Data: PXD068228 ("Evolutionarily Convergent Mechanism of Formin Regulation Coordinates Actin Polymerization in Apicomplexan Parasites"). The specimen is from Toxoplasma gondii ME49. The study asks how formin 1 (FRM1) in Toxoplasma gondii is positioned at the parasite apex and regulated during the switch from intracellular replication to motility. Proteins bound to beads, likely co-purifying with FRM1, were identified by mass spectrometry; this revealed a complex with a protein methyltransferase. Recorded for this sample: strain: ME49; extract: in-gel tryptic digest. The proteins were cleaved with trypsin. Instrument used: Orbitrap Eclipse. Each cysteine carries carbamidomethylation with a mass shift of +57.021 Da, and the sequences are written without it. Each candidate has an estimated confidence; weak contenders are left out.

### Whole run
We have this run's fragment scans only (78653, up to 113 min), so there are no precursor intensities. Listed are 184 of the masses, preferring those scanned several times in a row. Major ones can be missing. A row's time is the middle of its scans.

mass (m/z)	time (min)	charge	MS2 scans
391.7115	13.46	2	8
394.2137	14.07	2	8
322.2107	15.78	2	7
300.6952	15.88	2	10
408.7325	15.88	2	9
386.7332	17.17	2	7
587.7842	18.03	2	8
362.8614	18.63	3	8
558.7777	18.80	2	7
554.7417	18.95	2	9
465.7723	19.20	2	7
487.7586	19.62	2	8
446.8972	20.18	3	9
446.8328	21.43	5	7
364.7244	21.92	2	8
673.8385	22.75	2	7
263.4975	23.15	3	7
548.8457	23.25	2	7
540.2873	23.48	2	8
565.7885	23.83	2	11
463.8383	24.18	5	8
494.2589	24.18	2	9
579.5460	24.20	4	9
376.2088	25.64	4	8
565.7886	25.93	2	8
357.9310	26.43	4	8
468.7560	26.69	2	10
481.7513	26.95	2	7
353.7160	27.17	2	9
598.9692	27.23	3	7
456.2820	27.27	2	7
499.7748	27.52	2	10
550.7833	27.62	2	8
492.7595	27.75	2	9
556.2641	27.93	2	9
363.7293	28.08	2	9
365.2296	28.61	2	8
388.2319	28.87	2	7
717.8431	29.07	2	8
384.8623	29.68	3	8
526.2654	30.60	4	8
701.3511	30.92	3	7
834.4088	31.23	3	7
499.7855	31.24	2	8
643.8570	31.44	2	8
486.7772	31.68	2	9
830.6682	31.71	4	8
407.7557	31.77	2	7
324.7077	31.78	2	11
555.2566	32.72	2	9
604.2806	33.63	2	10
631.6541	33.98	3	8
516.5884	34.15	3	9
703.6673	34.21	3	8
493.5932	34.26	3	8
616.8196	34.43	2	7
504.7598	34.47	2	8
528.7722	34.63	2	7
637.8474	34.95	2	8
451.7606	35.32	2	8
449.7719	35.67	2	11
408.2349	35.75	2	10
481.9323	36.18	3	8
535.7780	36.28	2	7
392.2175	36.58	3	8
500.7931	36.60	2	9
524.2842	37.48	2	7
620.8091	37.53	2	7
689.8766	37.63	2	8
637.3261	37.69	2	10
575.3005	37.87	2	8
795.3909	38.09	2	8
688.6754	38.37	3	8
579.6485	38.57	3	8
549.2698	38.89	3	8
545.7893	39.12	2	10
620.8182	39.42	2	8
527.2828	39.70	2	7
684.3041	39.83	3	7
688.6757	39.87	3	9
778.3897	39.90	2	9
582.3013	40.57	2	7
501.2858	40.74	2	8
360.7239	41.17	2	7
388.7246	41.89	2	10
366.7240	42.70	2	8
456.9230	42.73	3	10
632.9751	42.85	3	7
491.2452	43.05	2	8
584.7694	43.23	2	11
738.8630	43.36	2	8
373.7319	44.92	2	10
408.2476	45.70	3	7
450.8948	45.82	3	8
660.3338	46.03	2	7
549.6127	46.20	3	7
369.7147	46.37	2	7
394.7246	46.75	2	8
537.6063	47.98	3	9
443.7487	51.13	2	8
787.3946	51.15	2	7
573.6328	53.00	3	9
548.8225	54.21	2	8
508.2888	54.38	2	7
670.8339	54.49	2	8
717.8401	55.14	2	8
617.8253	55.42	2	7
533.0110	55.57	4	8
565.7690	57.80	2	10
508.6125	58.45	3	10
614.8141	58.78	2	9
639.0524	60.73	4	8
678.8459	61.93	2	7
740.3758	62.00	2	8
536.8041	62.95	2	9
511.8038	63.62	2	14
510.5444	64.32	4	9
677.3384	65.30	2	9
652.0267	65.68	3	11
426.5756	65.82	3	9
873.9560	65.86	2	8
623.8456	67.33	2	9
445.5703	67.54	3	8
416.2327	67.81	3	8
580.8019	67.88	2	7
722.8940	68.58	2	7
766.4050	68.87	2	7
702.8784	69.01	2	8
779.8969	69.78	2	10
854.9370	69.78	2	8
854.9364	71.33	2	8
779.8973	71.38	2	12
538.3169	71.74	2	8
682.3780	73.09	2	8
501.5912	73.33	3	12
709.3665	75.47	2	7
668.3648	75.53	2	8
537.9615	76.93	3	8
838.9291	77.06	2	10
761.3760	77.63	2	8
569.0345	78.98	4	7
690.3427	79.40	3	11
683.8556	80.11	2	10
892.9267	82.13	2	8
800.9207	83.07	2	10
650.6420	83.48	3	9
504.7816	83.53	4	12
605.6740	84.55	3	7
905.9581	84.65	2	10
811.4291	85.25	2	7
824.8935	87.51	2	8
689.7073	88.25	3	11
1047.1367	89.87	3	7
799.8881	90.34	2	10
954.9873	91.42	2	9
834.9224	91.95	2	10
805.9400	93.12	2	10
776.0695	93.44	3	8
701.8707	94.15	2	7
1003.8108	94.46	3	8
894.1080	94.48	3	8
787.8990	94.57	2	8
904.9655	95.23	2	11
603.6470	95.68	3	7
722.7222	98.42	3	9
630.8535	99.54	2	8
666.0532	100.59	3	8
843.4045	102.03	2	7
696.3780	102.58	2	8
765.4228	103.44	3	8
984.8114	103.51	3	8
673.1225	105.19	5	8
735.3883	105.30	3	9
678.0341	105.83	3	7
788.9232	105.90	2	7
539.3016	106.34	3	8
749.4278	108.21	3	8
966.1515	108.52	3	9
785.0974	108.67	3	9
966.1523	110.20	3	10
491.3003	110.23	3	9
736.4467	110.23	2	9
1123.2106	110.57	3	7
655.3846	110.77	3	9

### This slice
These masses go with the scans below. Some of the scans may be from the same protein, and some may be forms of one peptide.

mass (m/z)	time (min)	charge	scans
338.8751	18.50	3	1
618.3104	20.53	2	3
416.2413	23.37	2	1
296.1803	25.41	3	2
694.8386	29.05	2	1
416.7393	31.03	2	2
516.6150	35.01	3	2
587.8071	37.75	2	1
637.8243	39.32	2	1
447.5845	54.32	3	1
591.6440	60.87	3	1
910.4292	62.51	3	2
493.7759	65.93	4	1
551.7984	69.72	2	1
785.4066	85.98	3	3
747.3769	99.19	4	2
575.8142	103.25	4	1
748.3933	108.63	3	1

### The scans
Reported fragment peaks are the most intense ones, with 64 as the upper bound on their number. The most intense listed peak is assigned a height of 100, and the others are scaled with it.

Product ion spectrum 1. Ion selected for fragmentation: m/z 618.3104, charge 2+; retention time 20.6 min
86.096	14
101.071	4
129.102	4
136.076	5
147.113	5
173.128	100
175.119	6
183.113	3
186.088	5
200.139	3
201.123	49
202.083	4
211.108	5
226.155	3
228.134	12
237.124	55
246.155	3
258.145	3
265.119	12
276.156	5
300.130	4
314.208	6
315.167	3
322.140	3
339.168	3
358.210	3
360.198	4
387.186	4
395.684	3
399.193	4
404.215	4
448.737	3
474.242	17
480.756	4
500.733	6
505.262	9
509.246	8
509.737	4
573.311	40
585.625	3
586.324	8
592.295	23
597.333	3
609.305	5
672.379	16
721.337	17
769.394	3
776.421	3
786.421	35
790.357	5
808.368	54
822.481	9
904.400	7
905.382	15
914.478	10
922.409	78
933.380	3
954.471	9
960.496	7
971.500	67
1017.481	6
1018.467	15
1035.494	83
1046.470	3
Peak labels:
147.11 → y1
276.16 → y2
404.22 → y3
505.26 → y4
592.30 → y5
721.34 → y6
808.37 → y7
922.41 → y8
1035.49 → y9
201.12 → b2
314.21 → b3
129.10 → y1-H2O
258.15 → y2-H2O
387.19 → y3-NH3
790.36 → y7-H2O
395.68 → y7-H2O++
904.40 → y8-H2O
905.38 → y8-NH3
1017.48 → y9-H2O
1018.47 → y9-NH3
509.25 → y9-H2O++
509.74 → y9-NH3++
183.11 → b2-H2O
173.13 → a2
609.31 → precursor-H2O++
200.14 → internal LN-CO
202.08 → internal NS
228.13 → internal LN
315.17 → internal LNS
86.10 → imm L/I
101.07 → imm Q
Leading candidate: SILNSESTQEK (0.99)

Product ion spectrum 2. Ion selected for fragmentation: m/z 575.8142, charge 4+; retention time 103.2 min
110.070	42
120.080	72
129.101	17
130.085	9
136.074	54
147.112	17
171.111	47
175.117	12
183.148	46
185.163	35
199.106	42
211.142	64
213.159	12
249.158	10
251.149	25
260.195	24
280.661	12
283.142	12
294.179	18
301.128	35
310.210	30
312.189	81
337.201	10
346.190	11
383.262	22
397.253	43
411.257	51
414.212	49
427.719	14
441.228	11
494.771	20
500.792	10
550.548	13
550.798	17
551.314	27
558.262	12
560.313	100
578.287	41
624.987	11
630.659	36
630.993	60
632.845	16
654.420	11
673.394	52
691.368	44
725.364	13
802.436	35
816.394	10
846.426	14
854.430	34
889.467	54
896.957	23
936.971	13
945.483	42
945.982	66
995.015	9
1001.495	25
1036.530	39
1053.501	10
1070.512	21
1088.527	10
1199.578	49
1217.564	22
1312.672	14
Peak labels:
147.11 → y1
260.20 → y2
397.25 → y3
560.31 → y4
280.66 → y4++
673.39 → y5
337.20 → y5++
802.44 → y6
889.47 → y7
1036.53 → y8
346.19 → y8+++
1199.58 → y9
1312.67 → y10
725.36 → y11++
846.43 → y13++
896.96 → y14++
945.48 → y15++
630.66 → y15+++
995.02 → y16++
550.55 → y18++++
199.11 → b2
312.19 → b3
411.26 → b4
494.77 → b9++
551.31 → b10++
632.85 → b11++
129.10 → y1-H2O
130.09 → y1-NH3
936.97 → y15-NH3++
294.18 → b3-H2O
171.11 → a2
383.26 → a4
183.15 → internal PL-CO
185.16 → internal LV-CO
211.14 → internal PL
213.16 → internal LV
251.15 → internal HL
301.13 → internal YH
310.21 → internal PLV
414.21 → internal HLY
441.23 → internal PTLE
578.29 → internal PTLEH
691.37 → internal PTLEHL
110.07 → imm H
120.08 → imm F
136.07 → imm Y
550.80 → y18++++ 13C
630.99 → y15+++ 13C
945.98 → y15++ 13C
Leading candidate: TPLVPTLEHLYFSEIYHLK (0.99)

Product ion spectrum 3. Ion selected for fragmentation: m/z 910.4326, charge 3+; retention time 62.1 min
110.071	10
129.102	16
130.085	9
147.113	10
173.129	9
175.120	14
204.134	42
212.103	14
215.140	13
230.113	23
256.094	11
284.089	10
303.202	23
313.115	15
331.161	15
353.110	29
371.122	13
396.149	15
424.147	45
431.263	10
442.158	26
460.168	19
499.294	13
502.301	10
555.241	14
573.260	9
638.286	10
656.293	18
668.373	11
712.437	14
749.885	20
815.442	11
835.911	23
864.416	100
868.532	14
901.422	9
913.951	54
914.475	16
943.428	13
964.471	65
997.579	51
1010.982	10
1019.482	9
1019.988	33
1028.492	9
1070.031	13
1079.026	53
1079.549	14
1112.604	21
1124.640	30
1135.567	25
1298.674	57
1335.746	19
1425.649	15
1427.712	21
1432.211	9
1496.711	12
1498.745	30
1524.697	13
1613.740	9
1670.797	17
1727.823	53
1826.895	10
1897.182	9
Peak labels:
147.11 → y1
204.13 → y2
303.20 → y3
431.26 → y5
502.30 → y6
712.44 → y8
868.53 → y9
997.58 → y10
499.29 → y10++
1112.60 → y11
1298.67 → y13
1427.71 → y14
1498.75 → y15
749.89 → y15++
1670.80 → y17
835.91 → y17++
1727.82 → y18
864.42 → y18++
1826.90 → y19
913.95 → y19++
964.47 → y20++
1028.49 → y21++
1079.03 → y22++
1135.57 → y23++
460.17 → b5
573.26 → b6
129.10 → y1-H2O
130.09 → y1-NH3
1019.48 → y21-H2O++
1019.99 → y21-NH3++
1070.03 → y22-H2O++
284.09 → b3-H2O
371.12 → b4-H2O
442.16 → b5-H2O
555.24 → b6-H2O
656.29 → b7-H2O
212.10 → internal TQ-H2O
215.14 → internal LT
230.11 → internal TQ
331.16 → internal TQT
Leading candidate: EGDSALTQTVGGDAEGEDERPLAGAVGK (0.99)

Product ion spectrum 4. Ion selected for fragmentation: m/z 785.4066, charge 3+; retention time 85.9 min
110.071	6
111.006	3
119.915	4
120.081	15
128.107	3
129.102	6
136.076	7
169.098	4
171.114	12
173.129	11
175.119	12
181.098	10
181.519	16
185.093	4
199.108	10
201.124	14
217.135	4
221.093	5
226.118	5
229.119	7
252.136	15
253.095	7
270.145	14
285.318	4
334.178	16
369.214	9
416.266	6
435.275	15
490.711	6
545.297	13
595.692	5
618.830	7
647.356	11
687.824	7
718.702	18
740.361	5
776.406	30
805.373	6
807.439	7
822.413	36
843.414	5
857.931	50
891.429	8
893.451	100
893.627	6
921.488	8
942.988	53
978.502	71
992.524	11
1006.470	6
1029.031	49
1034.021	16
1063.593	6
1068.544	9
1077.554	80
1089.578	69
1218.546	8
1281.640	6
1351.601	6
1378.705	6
Peak labels:
175.12 → y1
435.28 → y3
647.36 → y5
776.41 → y6
891.43 → y7
1218.55 → y10
687.82 → y11++
822.41 → y14++
857.93 → y15++
893.45 → y16++
942.99 → y17++
978.50 → y18++
1029.03 → y19++
1077.55 → y20++
718.70 → y20+++
201.12 → b2
1068.54 → y20-H2O++
173.13 → a2
171.11 → internal AV
181.10 → internal TP-H2O
199.11 → internal TP
229.12 → internal DL
252.14 → internal PTA-H2O
270.15 → internal PTA
369.21 → internal PTAV
120.08 → imm F
Leading candidate: VTPTAVAAGLVRPDDDEPDLFR (0.99)

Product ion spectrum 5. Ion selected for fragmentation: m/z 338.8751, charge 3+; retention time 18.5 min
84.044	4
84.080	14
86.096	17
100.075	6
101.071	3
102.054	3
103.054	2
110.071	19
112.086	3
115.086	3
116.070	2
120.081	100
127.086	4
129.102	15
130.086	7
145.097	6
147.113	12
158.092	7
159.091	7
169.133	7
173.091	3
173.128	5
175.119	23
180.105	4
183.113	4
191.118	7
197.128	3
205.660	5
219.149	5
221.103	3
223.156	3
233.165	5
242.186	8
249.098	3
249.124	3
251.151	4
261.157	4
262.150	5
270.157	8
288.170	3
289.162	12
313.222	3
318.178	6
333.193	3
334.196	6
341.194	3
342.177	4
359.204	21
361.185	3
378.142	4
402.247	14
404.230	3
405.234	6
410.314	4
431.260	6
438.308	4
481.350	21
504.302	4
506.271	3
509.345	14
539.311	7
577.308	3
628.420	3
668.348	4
Peak labels:
175.12 → y1
262.15 → y2
359.20 → y3
180.11 → y3++
506.27 → y4
509.35 → b5
158.09 → y1-NH3
341.19 → y3-H2O
342.18 → y3-NH3
481.35 → a5
313.22 → internal KAL
84.08 → imm K-NH3
86.10 → imm L/I
112.09 → imm R-NH3
120.08 → imm F
Leading candidate: VKALPFPSR (0.95)

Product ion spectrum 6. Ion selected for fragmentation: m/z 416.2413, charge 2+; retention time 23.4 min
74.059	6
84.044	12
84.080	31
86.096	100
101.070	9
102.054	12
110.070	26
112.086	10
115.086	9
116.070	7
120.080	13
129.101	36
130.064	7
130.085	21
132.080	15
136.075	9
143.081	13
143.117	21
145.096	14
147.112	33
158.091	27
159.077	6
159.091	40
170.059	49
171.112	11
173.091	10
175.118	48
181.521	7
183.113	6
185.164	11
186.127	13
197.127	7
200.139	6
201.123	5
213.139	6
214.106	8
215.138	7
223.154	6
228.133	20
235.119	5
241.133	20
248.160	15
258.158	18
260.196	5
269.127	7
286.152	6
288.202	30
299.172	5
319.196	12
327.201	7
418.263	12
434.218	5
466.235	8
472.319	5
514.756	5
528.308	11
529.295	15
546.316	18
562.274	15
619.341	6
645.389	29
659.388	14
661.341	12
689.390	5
Peak labels:
147.11 → y1
248.16 → y2
319.20 → y3
418.26 → y4
546.32 → y5
645.39 → y6
286.15 → b2
129.10 → y1-H2O
130.09 → y1-NH3
201.12 → y4-NH3++
528.31 → y5-H2O
529.30 → y5-NH3
258.16 → a2
299.17 → internal QVA
327.20 → internal VQV
74.06 → imm T
84.04 → imm Q-NH3
84.08 → imm K-NH3
101.07 → imm Q
159.09 → imm W
Leading candidate: WVQVATK (0.99)

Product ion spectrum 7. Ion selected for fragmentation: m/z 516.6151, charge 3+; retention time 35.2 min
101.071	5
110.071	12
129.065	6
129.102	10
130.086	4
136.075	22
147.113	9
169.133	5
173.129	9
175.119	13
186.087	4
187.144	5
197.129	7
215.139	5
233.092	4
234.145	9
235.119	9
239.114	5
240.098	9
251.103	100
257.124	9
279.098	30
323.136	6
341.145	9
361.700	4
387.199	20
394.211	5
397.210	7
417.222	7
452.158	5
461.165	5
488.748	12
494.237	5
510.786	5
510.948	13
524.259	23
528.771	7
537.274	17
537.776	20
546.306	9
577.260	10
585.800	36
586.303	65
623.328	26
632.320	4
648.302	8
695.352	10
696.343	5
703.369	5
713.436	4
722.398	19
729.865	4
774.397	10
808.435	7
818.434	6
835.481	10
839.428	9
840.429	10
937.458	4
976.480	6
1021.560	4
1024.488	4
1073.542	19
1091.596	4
Peak labels:
175.12 → y1
387.20 → y3
524.26 → y4
623.33 → y5
722.40 → y6
361.70 → y6++
835.48 → y7
510.79 → y9++
1091.60 → y10
546.31 → y10++
257.12 → b2
239.11 → b2-H2O
240.10 → b2-NH3
341.15 → b3-NH3
695.35 → b7-H2O
696.34 → b7-NH3
808.44 → b8-H2O
101.07 → a1
510.95 → precursor-NH3+++
110.07 → imm H
Leading candidate: QQTVAGQLVVHPDR (0.99)

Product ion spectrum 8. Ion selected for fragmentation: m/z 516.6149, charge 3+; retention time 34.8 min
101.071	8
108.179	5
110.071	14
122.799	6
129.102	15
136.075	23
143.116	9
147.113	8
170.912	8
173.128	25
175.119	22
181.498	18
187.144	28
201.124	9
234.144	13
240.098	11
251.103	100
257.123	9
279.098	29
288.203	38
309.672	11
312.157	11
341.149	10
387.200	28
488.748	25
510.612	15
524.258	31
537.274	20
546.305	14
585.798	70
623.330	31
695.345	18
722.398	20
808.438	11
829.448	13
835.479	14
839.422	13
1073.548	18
The same precursor as scan 7 and at about the same time. Recurring here: scan 7's b2, y1, y3, y4, y5, y6, y7 and y10++.
Peak labels:
175.12 → y1
387.20 → y3
524.26 → y4
623.33 → y5
722.40 → y6
835.48 → y7
546.31 → y10++
257.12 → b2
240.10 → b2-NH3
341.15 → b3-NH3
695.35 → b7-H2O
808.44 → b8-H2O
101.07 → a1
510.61 → precursor-H2O+++
110.07 → imm H
Leading candidate: QQTVAGQLVVHPDR (0.99)

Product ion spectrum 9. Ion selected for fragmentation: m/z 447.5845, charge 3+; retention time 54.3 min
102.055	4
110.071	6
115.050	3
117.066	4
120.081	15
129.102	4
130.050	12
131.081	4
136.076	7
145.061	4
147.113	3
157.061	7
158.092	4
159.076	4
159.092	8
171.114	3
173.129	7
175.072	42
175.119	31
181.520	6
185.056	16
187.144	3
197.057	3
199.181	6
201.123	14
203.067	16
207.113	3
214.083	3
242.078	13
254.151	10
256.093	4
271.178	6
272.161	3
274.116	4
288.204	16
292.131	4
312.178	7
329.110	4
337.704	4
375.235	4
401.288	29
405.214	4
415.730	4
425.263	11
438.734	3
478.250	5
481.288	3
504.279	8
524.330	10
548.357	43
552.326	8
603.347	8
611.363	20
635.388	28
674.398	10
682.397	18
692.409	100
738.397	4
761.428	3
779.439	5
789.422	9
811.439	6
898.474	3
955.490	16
Peak labels:
175.12 → y1
312.18 → y2
425.26 → y3
524.33 → y4
611.36 → y5
682.40 → y6
811.44 → y7
898.47 → y8
955.49 → y9
478.25 → y9++
159.08 → b2
272.16 → b3
158.09 → y1-NH3
254.15 → b3-H2O
131.08 → a2
102.06 → imm E
110.07 → imm H
Leading candidate: ASLLGSEASVLHR isolated at M+1 (0.99)

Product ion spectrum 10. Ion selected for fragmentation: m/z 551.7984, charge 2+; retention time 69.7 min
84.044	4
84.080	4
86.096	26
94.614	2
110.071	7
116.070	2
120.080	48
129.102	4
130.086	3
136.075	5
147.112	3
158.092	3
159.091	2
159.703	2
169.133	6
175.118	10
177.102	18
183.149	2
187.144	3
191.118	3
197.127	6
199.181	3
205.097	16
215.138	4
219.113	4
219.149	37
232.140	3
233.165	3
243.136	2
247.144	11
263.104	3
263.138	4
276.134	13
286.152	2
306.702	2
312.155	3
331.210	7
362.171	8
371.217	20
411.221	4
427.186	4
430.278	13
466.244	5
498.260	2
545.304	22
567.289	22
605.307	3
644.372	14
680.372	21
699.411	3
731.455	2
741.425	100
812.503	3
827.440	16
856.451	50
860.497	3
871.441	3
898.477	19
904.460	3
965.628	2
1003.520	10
Peak labels:
175.12 → y1
232.14 → y2
331.21 → y3
430.28 → y4
545.30 → y5
644.37 → y6
741.43 → y7
371.22 → y7++
856.45 → y8
1003.52 → y9
247.14 → b2
362.17 → b3
158.09 → y1-NH3
219.15 → a2
169.13 → internal PV-CO
197.13 → internal PV
263.10 → internal FD
312.16 → internal DPV
411.22 → internal PVDV
427.19 → internal DPVD
120.08 → imm F
Leading candidate: VFDPVDVVGR (0.99)
Another precursor seems to contribute: GFAFITYQR (2+, m/z 551.79): b2 205.10, b3 276.13, y3 466.24, y4 567.29, y5 680.37, y6 827.44, y7 898.48

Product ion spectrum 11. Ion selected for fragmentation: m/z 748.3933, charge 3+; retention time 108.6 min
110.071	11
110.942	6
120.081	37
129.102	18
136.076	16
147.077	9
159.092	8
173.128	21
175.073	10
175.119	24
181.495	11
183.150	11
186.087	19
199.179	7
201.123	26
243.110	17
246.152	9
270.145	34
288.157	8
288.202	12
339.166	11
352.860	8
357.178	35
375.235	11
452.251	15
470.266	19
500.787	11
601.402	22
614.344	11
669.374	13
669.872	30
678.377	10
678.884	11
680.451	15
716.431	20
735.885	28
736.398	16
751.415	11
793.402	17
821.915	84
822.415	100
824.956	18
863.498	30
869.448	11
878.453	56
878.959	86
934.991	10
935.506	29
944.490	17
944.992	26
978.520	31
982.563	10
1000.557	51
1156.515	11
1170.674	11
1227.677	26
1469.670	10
Peak labels:
175.12 → y1
288.20 → y2
375.24 → y3
601.40 → y5
716.43 → y6
863.50 → y7
1000.56 → y8
500.79 → y8++
1170.67 → y10
1227.68 → y11
614.34 → y11++
678.38 → y12++
735.89 → y13++
793.40 → y14++
821.92 → y15++
878.45 → y16++
978.52 → y18++
175.07 → b2
288.16 → b3
934.99 → b18++
982.56 → y8-H2O
669.37 → y12-H2O++
669.87 → y12-NH3++
869.45 → y16-H2O++
270.15 → b3-H2O
357.18 → b4-H2O
470.27 → b5-H2O
147.08 → a2
173.13 → internal SL-CO
186.09 → internal QG
201.12 → internal SL
243.11 → internal QGG
110.07 → imm H
120.08 → imm F
678.88 → y12++ 13C
822.42 → y15++ 13C
878.96 → y16++ 13C
Leading candidate: SSLSLLGDDQGGIHFDLLSLR (0.99)

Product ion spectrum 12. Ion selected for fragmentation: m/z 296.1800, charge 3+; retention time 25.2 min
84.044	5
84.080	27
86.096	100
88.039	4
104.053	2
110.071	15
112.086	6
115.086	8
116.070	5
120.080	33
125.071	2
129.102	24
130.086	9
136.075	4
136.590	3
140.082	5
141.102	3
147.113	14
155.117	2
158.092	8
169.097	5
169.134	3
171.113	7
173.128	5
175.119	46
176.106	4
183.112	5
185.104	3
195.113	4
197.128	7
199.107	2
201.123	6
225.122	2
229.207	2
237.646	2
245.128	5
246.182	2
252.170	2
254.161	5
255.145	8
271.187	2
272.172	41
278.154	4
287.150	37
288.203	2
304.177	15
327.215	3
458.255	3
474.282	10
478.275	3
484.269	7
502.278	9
Peak labels:
175.12 → y1
272.17 → y2
136.59 → y2++
304.18 → b2
502.28 → b4
158.09 → y1-NH3
254.16 → y2-H2O
255.15 → y2-NH3
287.15 → b2-NH3
484.27 → b4-H2O
474.28 → a4
171.11 → internal PT-CO
199.11 → internal PT
86.10 → imm L/I
112.09 → imm R-NH3
120.08 → imm F
Leading candidate: FRPTIPR (0.95)

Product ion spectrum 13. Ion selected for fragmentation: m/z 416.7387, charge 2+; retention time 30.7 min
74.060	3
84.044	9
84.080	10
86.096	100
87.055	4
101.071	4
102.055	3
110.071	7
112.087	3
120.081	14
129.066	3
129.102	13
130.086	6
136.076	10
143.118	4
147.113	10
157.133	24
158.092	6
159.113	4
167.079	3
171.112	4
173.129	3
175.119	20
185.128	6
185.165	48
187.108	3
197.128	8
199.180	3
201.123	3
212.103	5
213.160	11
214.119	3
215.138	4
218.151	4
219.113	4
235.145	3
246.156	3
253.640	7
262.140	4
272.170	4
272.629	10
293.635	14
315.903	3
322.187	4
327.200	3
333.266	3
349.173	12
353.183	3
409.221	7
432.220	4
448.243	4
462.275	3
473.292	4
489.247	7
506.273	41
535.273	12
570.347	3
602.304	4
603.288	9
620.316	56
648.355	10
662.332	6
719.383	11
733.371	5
Peak labels:
175.12 → y1
322.19 → y2
409.22 → y3
506.27 → y4
253.64 → y4++
620.32 → y5
719.38 → y6
213.16 → b2
327.20 → b3
158.09 → y1-NH3
489.25 → y4-NH3
602.30 → y5-H2O
603.29 → y5-NH3
185.17 → a2
212.10 → internal NP
214.12 → internal VN
86.10 → imm L/I
87.06 → imm N
112.09 → imm R-NH3
120.08 → imm F
Leading candidate: LVNPSFR (0.99)

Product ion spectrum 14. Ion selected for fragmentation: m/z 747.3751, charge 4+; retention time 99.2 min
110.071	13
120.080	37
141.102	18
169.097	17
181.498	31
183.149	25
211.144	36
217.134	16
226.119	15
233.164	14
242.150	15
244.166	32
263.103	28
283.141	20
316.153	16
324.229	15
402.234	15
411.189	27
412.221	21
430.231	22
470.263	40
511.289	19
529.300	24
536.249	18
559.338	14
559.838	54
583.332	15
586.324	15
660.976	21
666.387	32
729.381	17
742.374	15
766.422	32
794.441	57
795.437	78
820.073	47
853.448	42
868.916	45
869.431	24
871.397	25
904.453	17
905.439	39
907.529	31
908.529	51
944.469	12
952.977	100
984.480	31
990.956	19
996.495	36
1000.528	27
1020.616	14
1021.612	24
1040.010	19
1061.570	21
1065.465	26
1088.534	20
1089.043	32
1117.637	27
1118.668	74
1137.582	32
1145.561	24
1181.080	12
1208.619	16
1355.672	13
Peak labels:
766.42 → y7
853.45 → y8
1000.53 → y9
1137.58 → y10
1208.62 → y11
904.45 → y16++
952.98 → y17++
996.50 → y18++
1040.01 → y19++
1088.53 → y20++
1145.56 → y22++
1181.08 → y23++
820.07 → y24+++
430.23 → b5
529.30 → b6
944.47 → y17-NH3++
412.22 → b5-H2O
511.29 → b6-H2O
402.23 → a5
226.12 → internal PAG
242.15 → internal AGL
283.14 → internal PAGG
110.07 → imm H
120.08 → imm F
1089.04 → y20++ 13C
Leading candidate: TSAGLVPAGGPSSPAFSFFAHFSPLSGHQK (0.99)
Another precursor seems to contribute: FDLPLLGAPVPEPK (2+, m/z 746.93): y2 244.17, b2 263.10, y4 470.26, b5 586.32, y6 666.39, y8 794.44, y9 907.53, y10 1020.62

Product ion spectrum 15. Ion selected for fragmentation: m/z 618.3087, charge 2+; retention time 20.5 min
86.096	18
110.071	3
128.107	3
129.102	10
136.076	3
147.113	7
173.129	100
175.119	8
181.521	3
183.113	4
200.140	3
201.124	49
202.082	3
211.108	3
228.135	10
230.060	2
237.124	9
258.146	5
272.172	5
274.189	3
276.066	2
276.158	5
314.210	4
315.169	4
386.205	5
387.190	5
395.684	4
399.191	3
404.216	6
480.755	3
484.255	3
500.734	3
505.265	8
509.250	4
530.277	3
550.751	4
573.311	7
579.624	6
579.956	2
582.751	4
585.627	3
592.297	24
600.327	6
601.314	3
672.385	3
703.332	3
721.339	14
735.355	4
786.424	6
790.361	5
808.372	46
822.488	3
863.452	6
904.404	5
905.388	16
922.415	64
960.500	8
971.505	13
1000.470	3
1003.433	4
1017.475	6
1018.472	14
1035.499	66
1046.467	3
The same precursor as scan 1 and at about the same time. Shared peaks include scan 1's y2, y3, y4, y5, y6, y7, y8 and y9.
Peak labels:
147.11 → y1
276.16 → y2
404.22 → y3
505.27 → y4
592.30 → y5
721.34 → y6
808.37 → y7
922.42 → y8
1035.50 → y9
201.12 → b2
314.21 → b3
129.10 → y1-H2O
258.15 → y2-H2O
386.21 → y3-H2O
387.19 → y3-NH3
703.33 → y6-H2O
790.36 → y7-H2O
395.68 → y7-H2O++
904.40 → y8-H2O
905.39 → y8-NH3
1018.47 → y9-NH3
509.25 → y9-H2O++
183.11 → b2-H2O
173.13 → a2
200.14 → internal LN-CO
202.08 → internal NS
228.14 → internal LN
315.17 → internal LNS
86.10 → imm L/I
Leading candidate: SILNSESTQEK (0.99)

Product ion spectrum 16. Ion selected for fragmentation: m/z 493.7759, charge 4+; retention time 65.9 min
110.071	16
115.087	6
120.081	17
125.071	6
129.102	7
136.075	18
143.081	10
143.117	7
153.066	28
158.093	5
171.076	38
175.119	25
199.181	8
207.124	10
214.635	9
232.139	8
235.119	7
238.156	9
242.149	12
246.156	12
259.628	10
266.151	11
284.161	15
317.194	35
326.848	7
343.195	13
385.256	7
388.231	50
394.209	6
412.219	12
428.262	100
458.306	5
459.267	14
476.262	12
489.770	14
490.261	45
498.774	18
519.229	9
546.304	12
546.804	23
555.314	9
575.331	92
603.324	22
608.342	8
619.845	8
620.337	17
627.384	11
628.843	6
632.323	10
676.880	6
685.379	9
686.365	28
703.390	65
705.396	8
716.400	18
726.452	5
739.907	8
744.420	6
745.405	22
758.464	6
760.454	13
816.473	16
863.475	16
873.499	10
Peak labels:
175.12 → y1
246.16 → y2
317.19 → y3
388.23 → y4
459.27 → y5
546.30 → y6
603.32 → y7
716.40 → y8
863.48 → y9
498.77 → b9++
555.31 → b10++
628.84 → b11++
476.26 → b13+++
158.09 → y1-NH3
519.23 → b5-NH3
259.63 → b5-H2O++
632.32 → b6-NH3
744.42 → b7-H2O
745.41 → b7-NH3
489.77 → b9-H2O++
490.26 → b9-NH3++
546.80 → b10-NH3++
619.85 → b11-H2O++
620.34 → b11-NH3++
676.88 → b12-NH3++
705.40 → b13-NH3++
115.09 → internal AA-CO
143.08 → internal AA
207.12 → internal PH-CO
235.12 → internal PH
242.15 → internal QI
110.07 → imm H
120.08 → imm F
Leading candidate: QAAHQILPHLFLGSAAAAR (0.99)

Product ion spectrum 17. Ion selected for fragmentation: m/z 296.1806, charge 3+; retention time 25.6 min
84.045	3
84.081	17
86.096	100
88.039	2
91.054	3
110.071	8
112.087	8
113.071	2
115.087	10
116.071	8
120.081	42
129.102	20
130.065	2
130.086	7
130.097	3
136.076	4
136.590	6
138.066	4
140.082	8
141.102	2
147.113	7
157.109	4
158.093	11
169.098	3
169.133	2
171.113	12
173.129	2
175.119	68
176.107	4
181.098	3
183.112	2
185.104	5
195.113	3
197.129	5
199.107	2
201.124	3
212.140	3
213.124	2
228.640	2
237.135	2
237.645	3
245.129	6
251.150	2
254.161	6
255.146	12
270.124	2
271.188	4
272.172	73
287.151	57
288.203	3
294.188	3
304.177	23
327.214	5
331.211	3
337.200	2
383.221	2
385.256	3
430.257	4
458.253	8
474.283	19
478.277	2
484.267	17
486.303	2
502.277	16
The same precursor as scan 12 and at about the same time. Recurring here: that scan's b2, b4, y1, y2 and y2++.
Peak labels:
175.12 → y1
272.17 → y2
136.59 → y2++
385.26 → y3
486.30 → y4
304.18 → b2
502.28 → b4
157.11 → y1-H2O
158.09 → y1-NH3
254.16 → y2-H2O
255.15 → y2-NH3
287.15 → b2-NH3
383.22 → b3-H2O
484.27 → b4-H2O
474.28 → a4
171.11 → internal PT-CO
181.10 → internal PT-H2O
199.11 → internal PT
86.10 → imm L/I
112.09 → imm R-NH3
120.08 → imm F
Leading candidate: FRPTIPR (0.99)

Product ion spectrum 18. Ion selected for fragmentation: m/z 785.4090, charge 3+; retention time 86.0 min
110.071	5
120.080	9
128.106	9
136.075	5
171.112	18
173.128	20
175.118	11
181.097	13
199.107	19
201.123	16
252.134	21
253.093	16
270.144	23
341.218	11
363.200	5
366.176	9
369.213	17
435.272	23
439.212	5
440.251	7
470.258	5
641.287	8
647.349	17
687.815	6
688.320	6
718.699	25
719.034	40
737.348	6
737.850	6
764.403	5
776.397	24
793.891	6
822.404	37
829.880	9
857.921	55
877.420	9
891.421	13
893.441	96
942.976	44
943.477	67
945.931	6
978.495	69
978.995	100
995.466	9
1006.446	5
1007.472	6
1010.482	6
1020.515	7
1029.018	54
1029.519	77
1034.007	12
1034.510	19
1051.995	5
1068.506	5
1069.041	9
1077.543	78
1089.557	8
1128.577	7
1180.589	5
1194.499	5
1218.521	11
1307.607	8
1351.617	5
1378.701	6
Same precursor as scan 4 and at about the same time. Recurring here: that scan's y14++, y15++, y16++, y17++, y18++, y19++, y20++ and y20+++.
Peak labels:
175.12 → y1
435.27 → y3
647.35 → y5
776.40 → y6
891.42 → y7
1006.45 → y8
1218.52 → y10
687.82 → y11++
737.35 → y12++
793.89 → y13++
822.40 → y14++
857.92 → y15++
893.44 → y16++
942.98 → y17++
978.50 → y18++
1029.02 → y19++
1077.54 → y20++
718.70 → y20+++
201.12 → b2
470.26 → b5
1069.04 → y20-NH3++
173.13 → a2
171.11 → internal AV
181.10 → internal TP-H2O
199.11 → internal TP
252.13 → internal PTA-H2O
270.14 → internal PTA
341.22 → internal AGLV
369.21 → internal PTAV
440.25 → internal PTAVA
120.08 → imm F
688.32 → y11++ 13C
719.03 → y20+++ 13C
737.85 → y12++ 13C
943.48 → y17++ 13C
979.00 → y18++ 13C
1029.52 → y19++ 13C
Leading candidate: VTPTAVAAGLVRPDDDEPDLFR (0.99)

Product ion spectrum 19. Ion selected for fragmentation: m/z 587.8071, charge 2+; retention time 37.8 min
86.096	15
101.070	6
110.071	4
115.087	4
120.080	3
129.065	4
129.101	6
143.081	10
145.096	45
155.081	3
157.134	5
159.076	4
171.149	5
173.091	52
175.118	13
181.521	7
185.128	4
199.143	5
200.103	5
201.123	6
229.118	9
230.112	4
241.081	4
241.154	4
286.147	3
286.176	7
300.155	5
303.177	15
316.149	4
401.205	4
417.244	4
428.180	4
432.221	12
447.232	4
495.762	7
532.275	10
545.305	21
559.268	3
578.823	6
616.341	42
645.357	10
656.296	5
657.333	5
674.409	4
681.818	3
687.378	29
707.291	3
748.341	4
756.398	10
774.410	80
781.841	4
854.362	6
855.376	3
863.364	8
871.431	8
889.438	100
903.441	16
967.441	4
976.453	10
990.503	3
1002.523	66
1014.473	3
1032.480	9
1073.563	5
Peak labels:
175.12 → y1
303.18 → y2
432.22 → y3
545.31 → y4
616.34 → y5
687.38 → y6
774.41 → y7
889.44 → y8
1002.52 → y9
1073.56 → y10
173.09 → b2
286.18 → b3
401.21 → b4
559.27 → b6
756.40 → y7-H2O
871.43 → y8-H2O
155.08 → b2-H2O
145.10 → a2
115.09 → internal AA-CO
143.08 → internal AA
157.13 → internal AL-CO
159.08 → internal SA
185.13 → internal AL
201.12 → internal LD-CO
229.12 → internal LD
230.11 → internal SAA
300.16 → internal ALD
316.15 → internal LDS
86.10 → imm L/I
101.07 → imm Q
Leading candidate: TALDSAALEQR (0.99)

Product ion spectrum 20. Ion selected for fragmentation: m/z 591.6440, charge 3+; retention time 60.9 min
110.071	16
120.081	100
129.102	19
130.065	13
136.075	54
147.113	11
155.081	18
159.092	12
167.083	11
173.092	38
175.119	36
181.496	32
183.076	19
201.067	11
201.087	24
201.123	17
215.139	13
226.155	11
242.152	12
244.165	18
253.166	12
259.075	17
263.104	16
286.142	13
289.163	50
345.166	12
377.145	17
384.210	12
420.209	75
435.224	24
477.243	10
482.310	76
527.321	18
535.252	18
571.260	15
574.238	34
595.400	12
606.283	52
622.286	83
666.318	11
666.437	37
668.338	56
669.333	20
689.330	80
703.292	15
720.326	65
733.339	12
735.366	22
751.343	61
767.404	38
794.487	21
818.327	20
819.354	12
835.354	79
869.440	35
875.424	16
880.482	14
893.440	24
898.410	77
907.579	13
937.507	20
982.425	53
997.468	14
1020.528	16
Peak labels:
175.12 → y1
535.25 → y5
622.29 → y6
735.37 → y7
893.44 → y9
668.34 → b6
767.40 → b7
384.21 → b7++
880.48 → b8
937.51 → b9
875.42 → y9-H2O
666.32 → y13-H2O++
253.17 → b2-NH3
1020.53 → b10-H2O
Leading candidate: LRPGEDVLGTLSDSGTR (0.99)
Another precursor seems to contribute: EAFDNWMNR (2+, m/z 591.75): b2 201.09, y2 289.16, y4 606.28, y5 720.33, y6 835.35, y7 982.43

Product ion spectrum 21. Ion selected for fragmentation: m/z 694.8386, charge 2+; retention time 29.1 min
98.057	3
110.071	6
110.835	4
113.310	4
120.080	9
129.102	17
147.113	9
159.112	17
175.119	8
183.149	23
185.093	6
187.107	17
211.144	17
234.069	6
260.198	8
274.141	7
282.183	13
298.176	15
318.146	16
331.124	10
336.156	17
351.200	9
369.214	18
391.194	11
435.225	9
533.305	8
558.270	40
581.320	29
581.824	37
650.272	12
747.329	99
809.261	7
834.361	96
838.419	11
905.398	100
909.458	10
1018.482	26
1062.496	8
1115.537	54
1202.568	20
Peak labels:
175.12 → y1
391.19 → y3
650.27 → y6
747.33 → y7
834.36 → y8
905.40 → y9
1018.48 → y10
1115.54 → y11
558.27 → y11++
1202.57 → y12
187.11 → b2
274.14 → b3
159.11 → a2
183.15 → internal PL-CO
185.09 → internal SP
211.14 → internal PL
282.18 → internal PLA
298.18 → internal SPL
369.21 → internal SPLA
Leading candidate: SVSPLASPSGDESR (0.99)

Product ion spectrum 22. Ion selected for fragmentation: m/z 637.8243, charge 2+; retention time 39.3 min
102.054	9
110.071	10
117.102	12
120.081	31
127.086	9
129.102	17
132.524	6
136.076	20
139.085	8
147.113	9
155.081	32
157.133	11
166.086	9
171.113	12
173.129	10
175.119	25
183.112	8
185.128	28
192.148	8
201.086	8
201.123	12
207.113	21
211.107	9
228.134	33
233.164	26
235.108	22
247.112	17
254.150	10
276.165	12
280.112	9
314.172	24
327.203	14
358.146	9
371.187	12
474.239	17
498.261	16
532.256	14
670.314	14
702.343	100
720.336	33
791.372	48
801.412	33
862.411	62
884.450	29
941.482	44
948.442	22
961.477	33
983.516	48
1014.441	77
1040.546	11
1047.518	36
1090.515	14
Peak labels:
175.12 → y1
532.26 → y4
720.34 → y6
791.37 → y7
862.41 → y8
961.48 → y9
1090.52 → y10
185.13 → b2
314.17 → b3
157.13 → a2
358.15 → internal PEM
102.05 → imm E
Leading candidate: IAEVAASTPEMR (0.99)

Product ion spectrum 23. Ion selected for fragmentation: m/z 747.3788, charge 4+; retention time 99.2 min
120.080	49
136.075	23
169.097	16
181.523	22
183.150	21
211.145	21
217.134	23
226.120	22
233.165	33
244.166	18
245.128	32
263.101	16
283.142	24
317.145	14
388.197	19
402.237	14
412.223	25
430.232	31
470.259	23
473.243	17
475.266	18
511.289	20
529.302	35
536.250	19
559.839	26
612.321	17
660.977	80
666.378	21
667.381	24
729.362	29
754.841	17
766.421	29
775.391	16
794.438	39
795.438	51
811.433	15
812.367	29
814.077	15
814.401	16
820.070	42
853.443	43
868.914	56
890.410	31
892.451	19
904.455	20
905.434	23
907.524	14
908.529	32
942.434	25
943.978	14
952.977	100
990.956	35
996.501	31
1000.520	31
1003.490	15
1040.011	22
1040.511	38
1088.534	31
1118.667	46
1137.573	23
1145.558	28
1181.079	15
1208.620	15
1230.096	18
Same precursor as scan 14 and at about the same time. Shared peaks include that scan's y16++, y17++, y18++, y19++, y20++, y22++, y23++ and y24+++.
Peak labels:
766.42 → y7
853.44 → y8
1000.52 → y9
1137.57 → y10
1208.62 → y11
904.46 → y16++
952.98 → y17++
996.50 → y18++
1040.01 → y19++
1088.53 → y20++
1145.56 → y22++
1181.08 → y23++
820.07 → y24+++
317.15 → b4
430.23 → b5
529.30 → b6
811.43 → b10
943.98 → y17-H2O++
511.29 → b6-H2O
402.24 → a5
226.12 → internal PAG
283.14 → internal PAGG
120.08 → imm F
1040.51 → y19++ 13C
Leading candidate: TSAGLVPAGGPSSPAFSFFAHFSPLSGHQK (0.99)
Another precursor seems to contribute: FDLPLLGAPVPEPK (2+, m/z 746.93): y2 244.17, b2 263.10, y4 470.26, b4 473.24, y6 666.38, y8 794.44, y9 907.52

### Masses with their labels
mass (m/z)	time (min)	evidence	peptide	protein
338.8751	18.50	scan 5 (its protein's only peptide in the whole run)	VKALPFPSR	Telomerase reverse transcriptase (S8FBR2) (rests on one peptide)
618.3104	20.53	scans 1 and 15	SILNSESTQEK	protein-tyrosine-phosphatase (S8EXR4)
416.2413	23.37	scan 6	WVQVATK	protein-tyrosine-phosphatase (S8EXR4)
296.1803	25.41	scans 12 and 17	FRPTIPR	protein-tyrosine-phosphatase (S8EXR4)
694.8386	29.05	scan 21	SVSPLASPSGDESR	Bromodomain-containing protein (S8EW24)
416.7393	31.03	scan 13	LVNPSFR	Bromodomain-containing protein (S8EW24)
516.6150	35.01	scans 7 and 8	QQTVAGQLVVHPDR	protein-tyrosine-phosphatase (S8EXR4)
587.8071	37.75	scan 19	TALDSAALEQR	protein-tyrosine-phosphatase (S8EXR4)
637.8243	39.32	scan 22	IAEVAASTPEMR	Bromodomain-containing protein (S8EW24)
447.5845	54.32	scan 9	ASLLGSEASVLHR isolated at M+1	Bromodomain-containing protein (S8EW24)
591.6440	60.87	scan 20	LRPGEDVLGTLSDSGTR	Bromodomain-containing protein (S8EW24)
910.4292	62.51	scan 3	EGDSALTQTVGGDAEGEDERPLAGAVGK	Bromodomain-containing protein (S8EW24)
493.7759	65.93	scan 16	QAAHQILPHLFLGSAAAAR	protein-tyrosine-phosphatase (S8EXR4)
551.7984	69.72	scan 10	VFDPVDVVGR	Bromodomain-containing protein (S8EW24)
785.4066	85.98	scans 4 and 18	VTPTAVAAGLVRPDDDEPDLFR	protein-tyrosine-phosphatase (S8EXR4)
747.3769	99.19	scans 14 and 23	TSAGLVPAGGPSSPAFSFFAHFSPLSGHQK	protein-tyrosine-phosphatase (S8EXR4)
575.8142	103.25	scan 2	TPLVPTLEHLYFSEIYHLK	Bromodomain-containing protein (S8EW24)
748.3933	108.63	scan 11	SSLSLLGDDQGGIHFDLLSLR	Bromodomain-containing protein (S8EW24)

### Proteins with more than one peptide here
- Scans 1, 4, 6, 7, 8, 12, 14, 15, 16, 17, 18, 19 and 23: 8 peptides of protein-tyrosine-phosphatase (TGME49_268770, S8EXR4). These scans cover residues 4-52, 100-113, 290-296, 307-328, 346-356, 447-453 and 520-530 of its 897 residues.
- Scans 2, 3, 9, 10, 11, 13, 20, 21 and 22: 9 peptides of Bromodomain-containing protein (TGME49_214240, S8EW24). These scans cover residues 105-125, 169-175, 783-801, 1295-1304, 1356-1383, 1743-1759, 1854-1880 and 1907-1918 of its 2972 residues.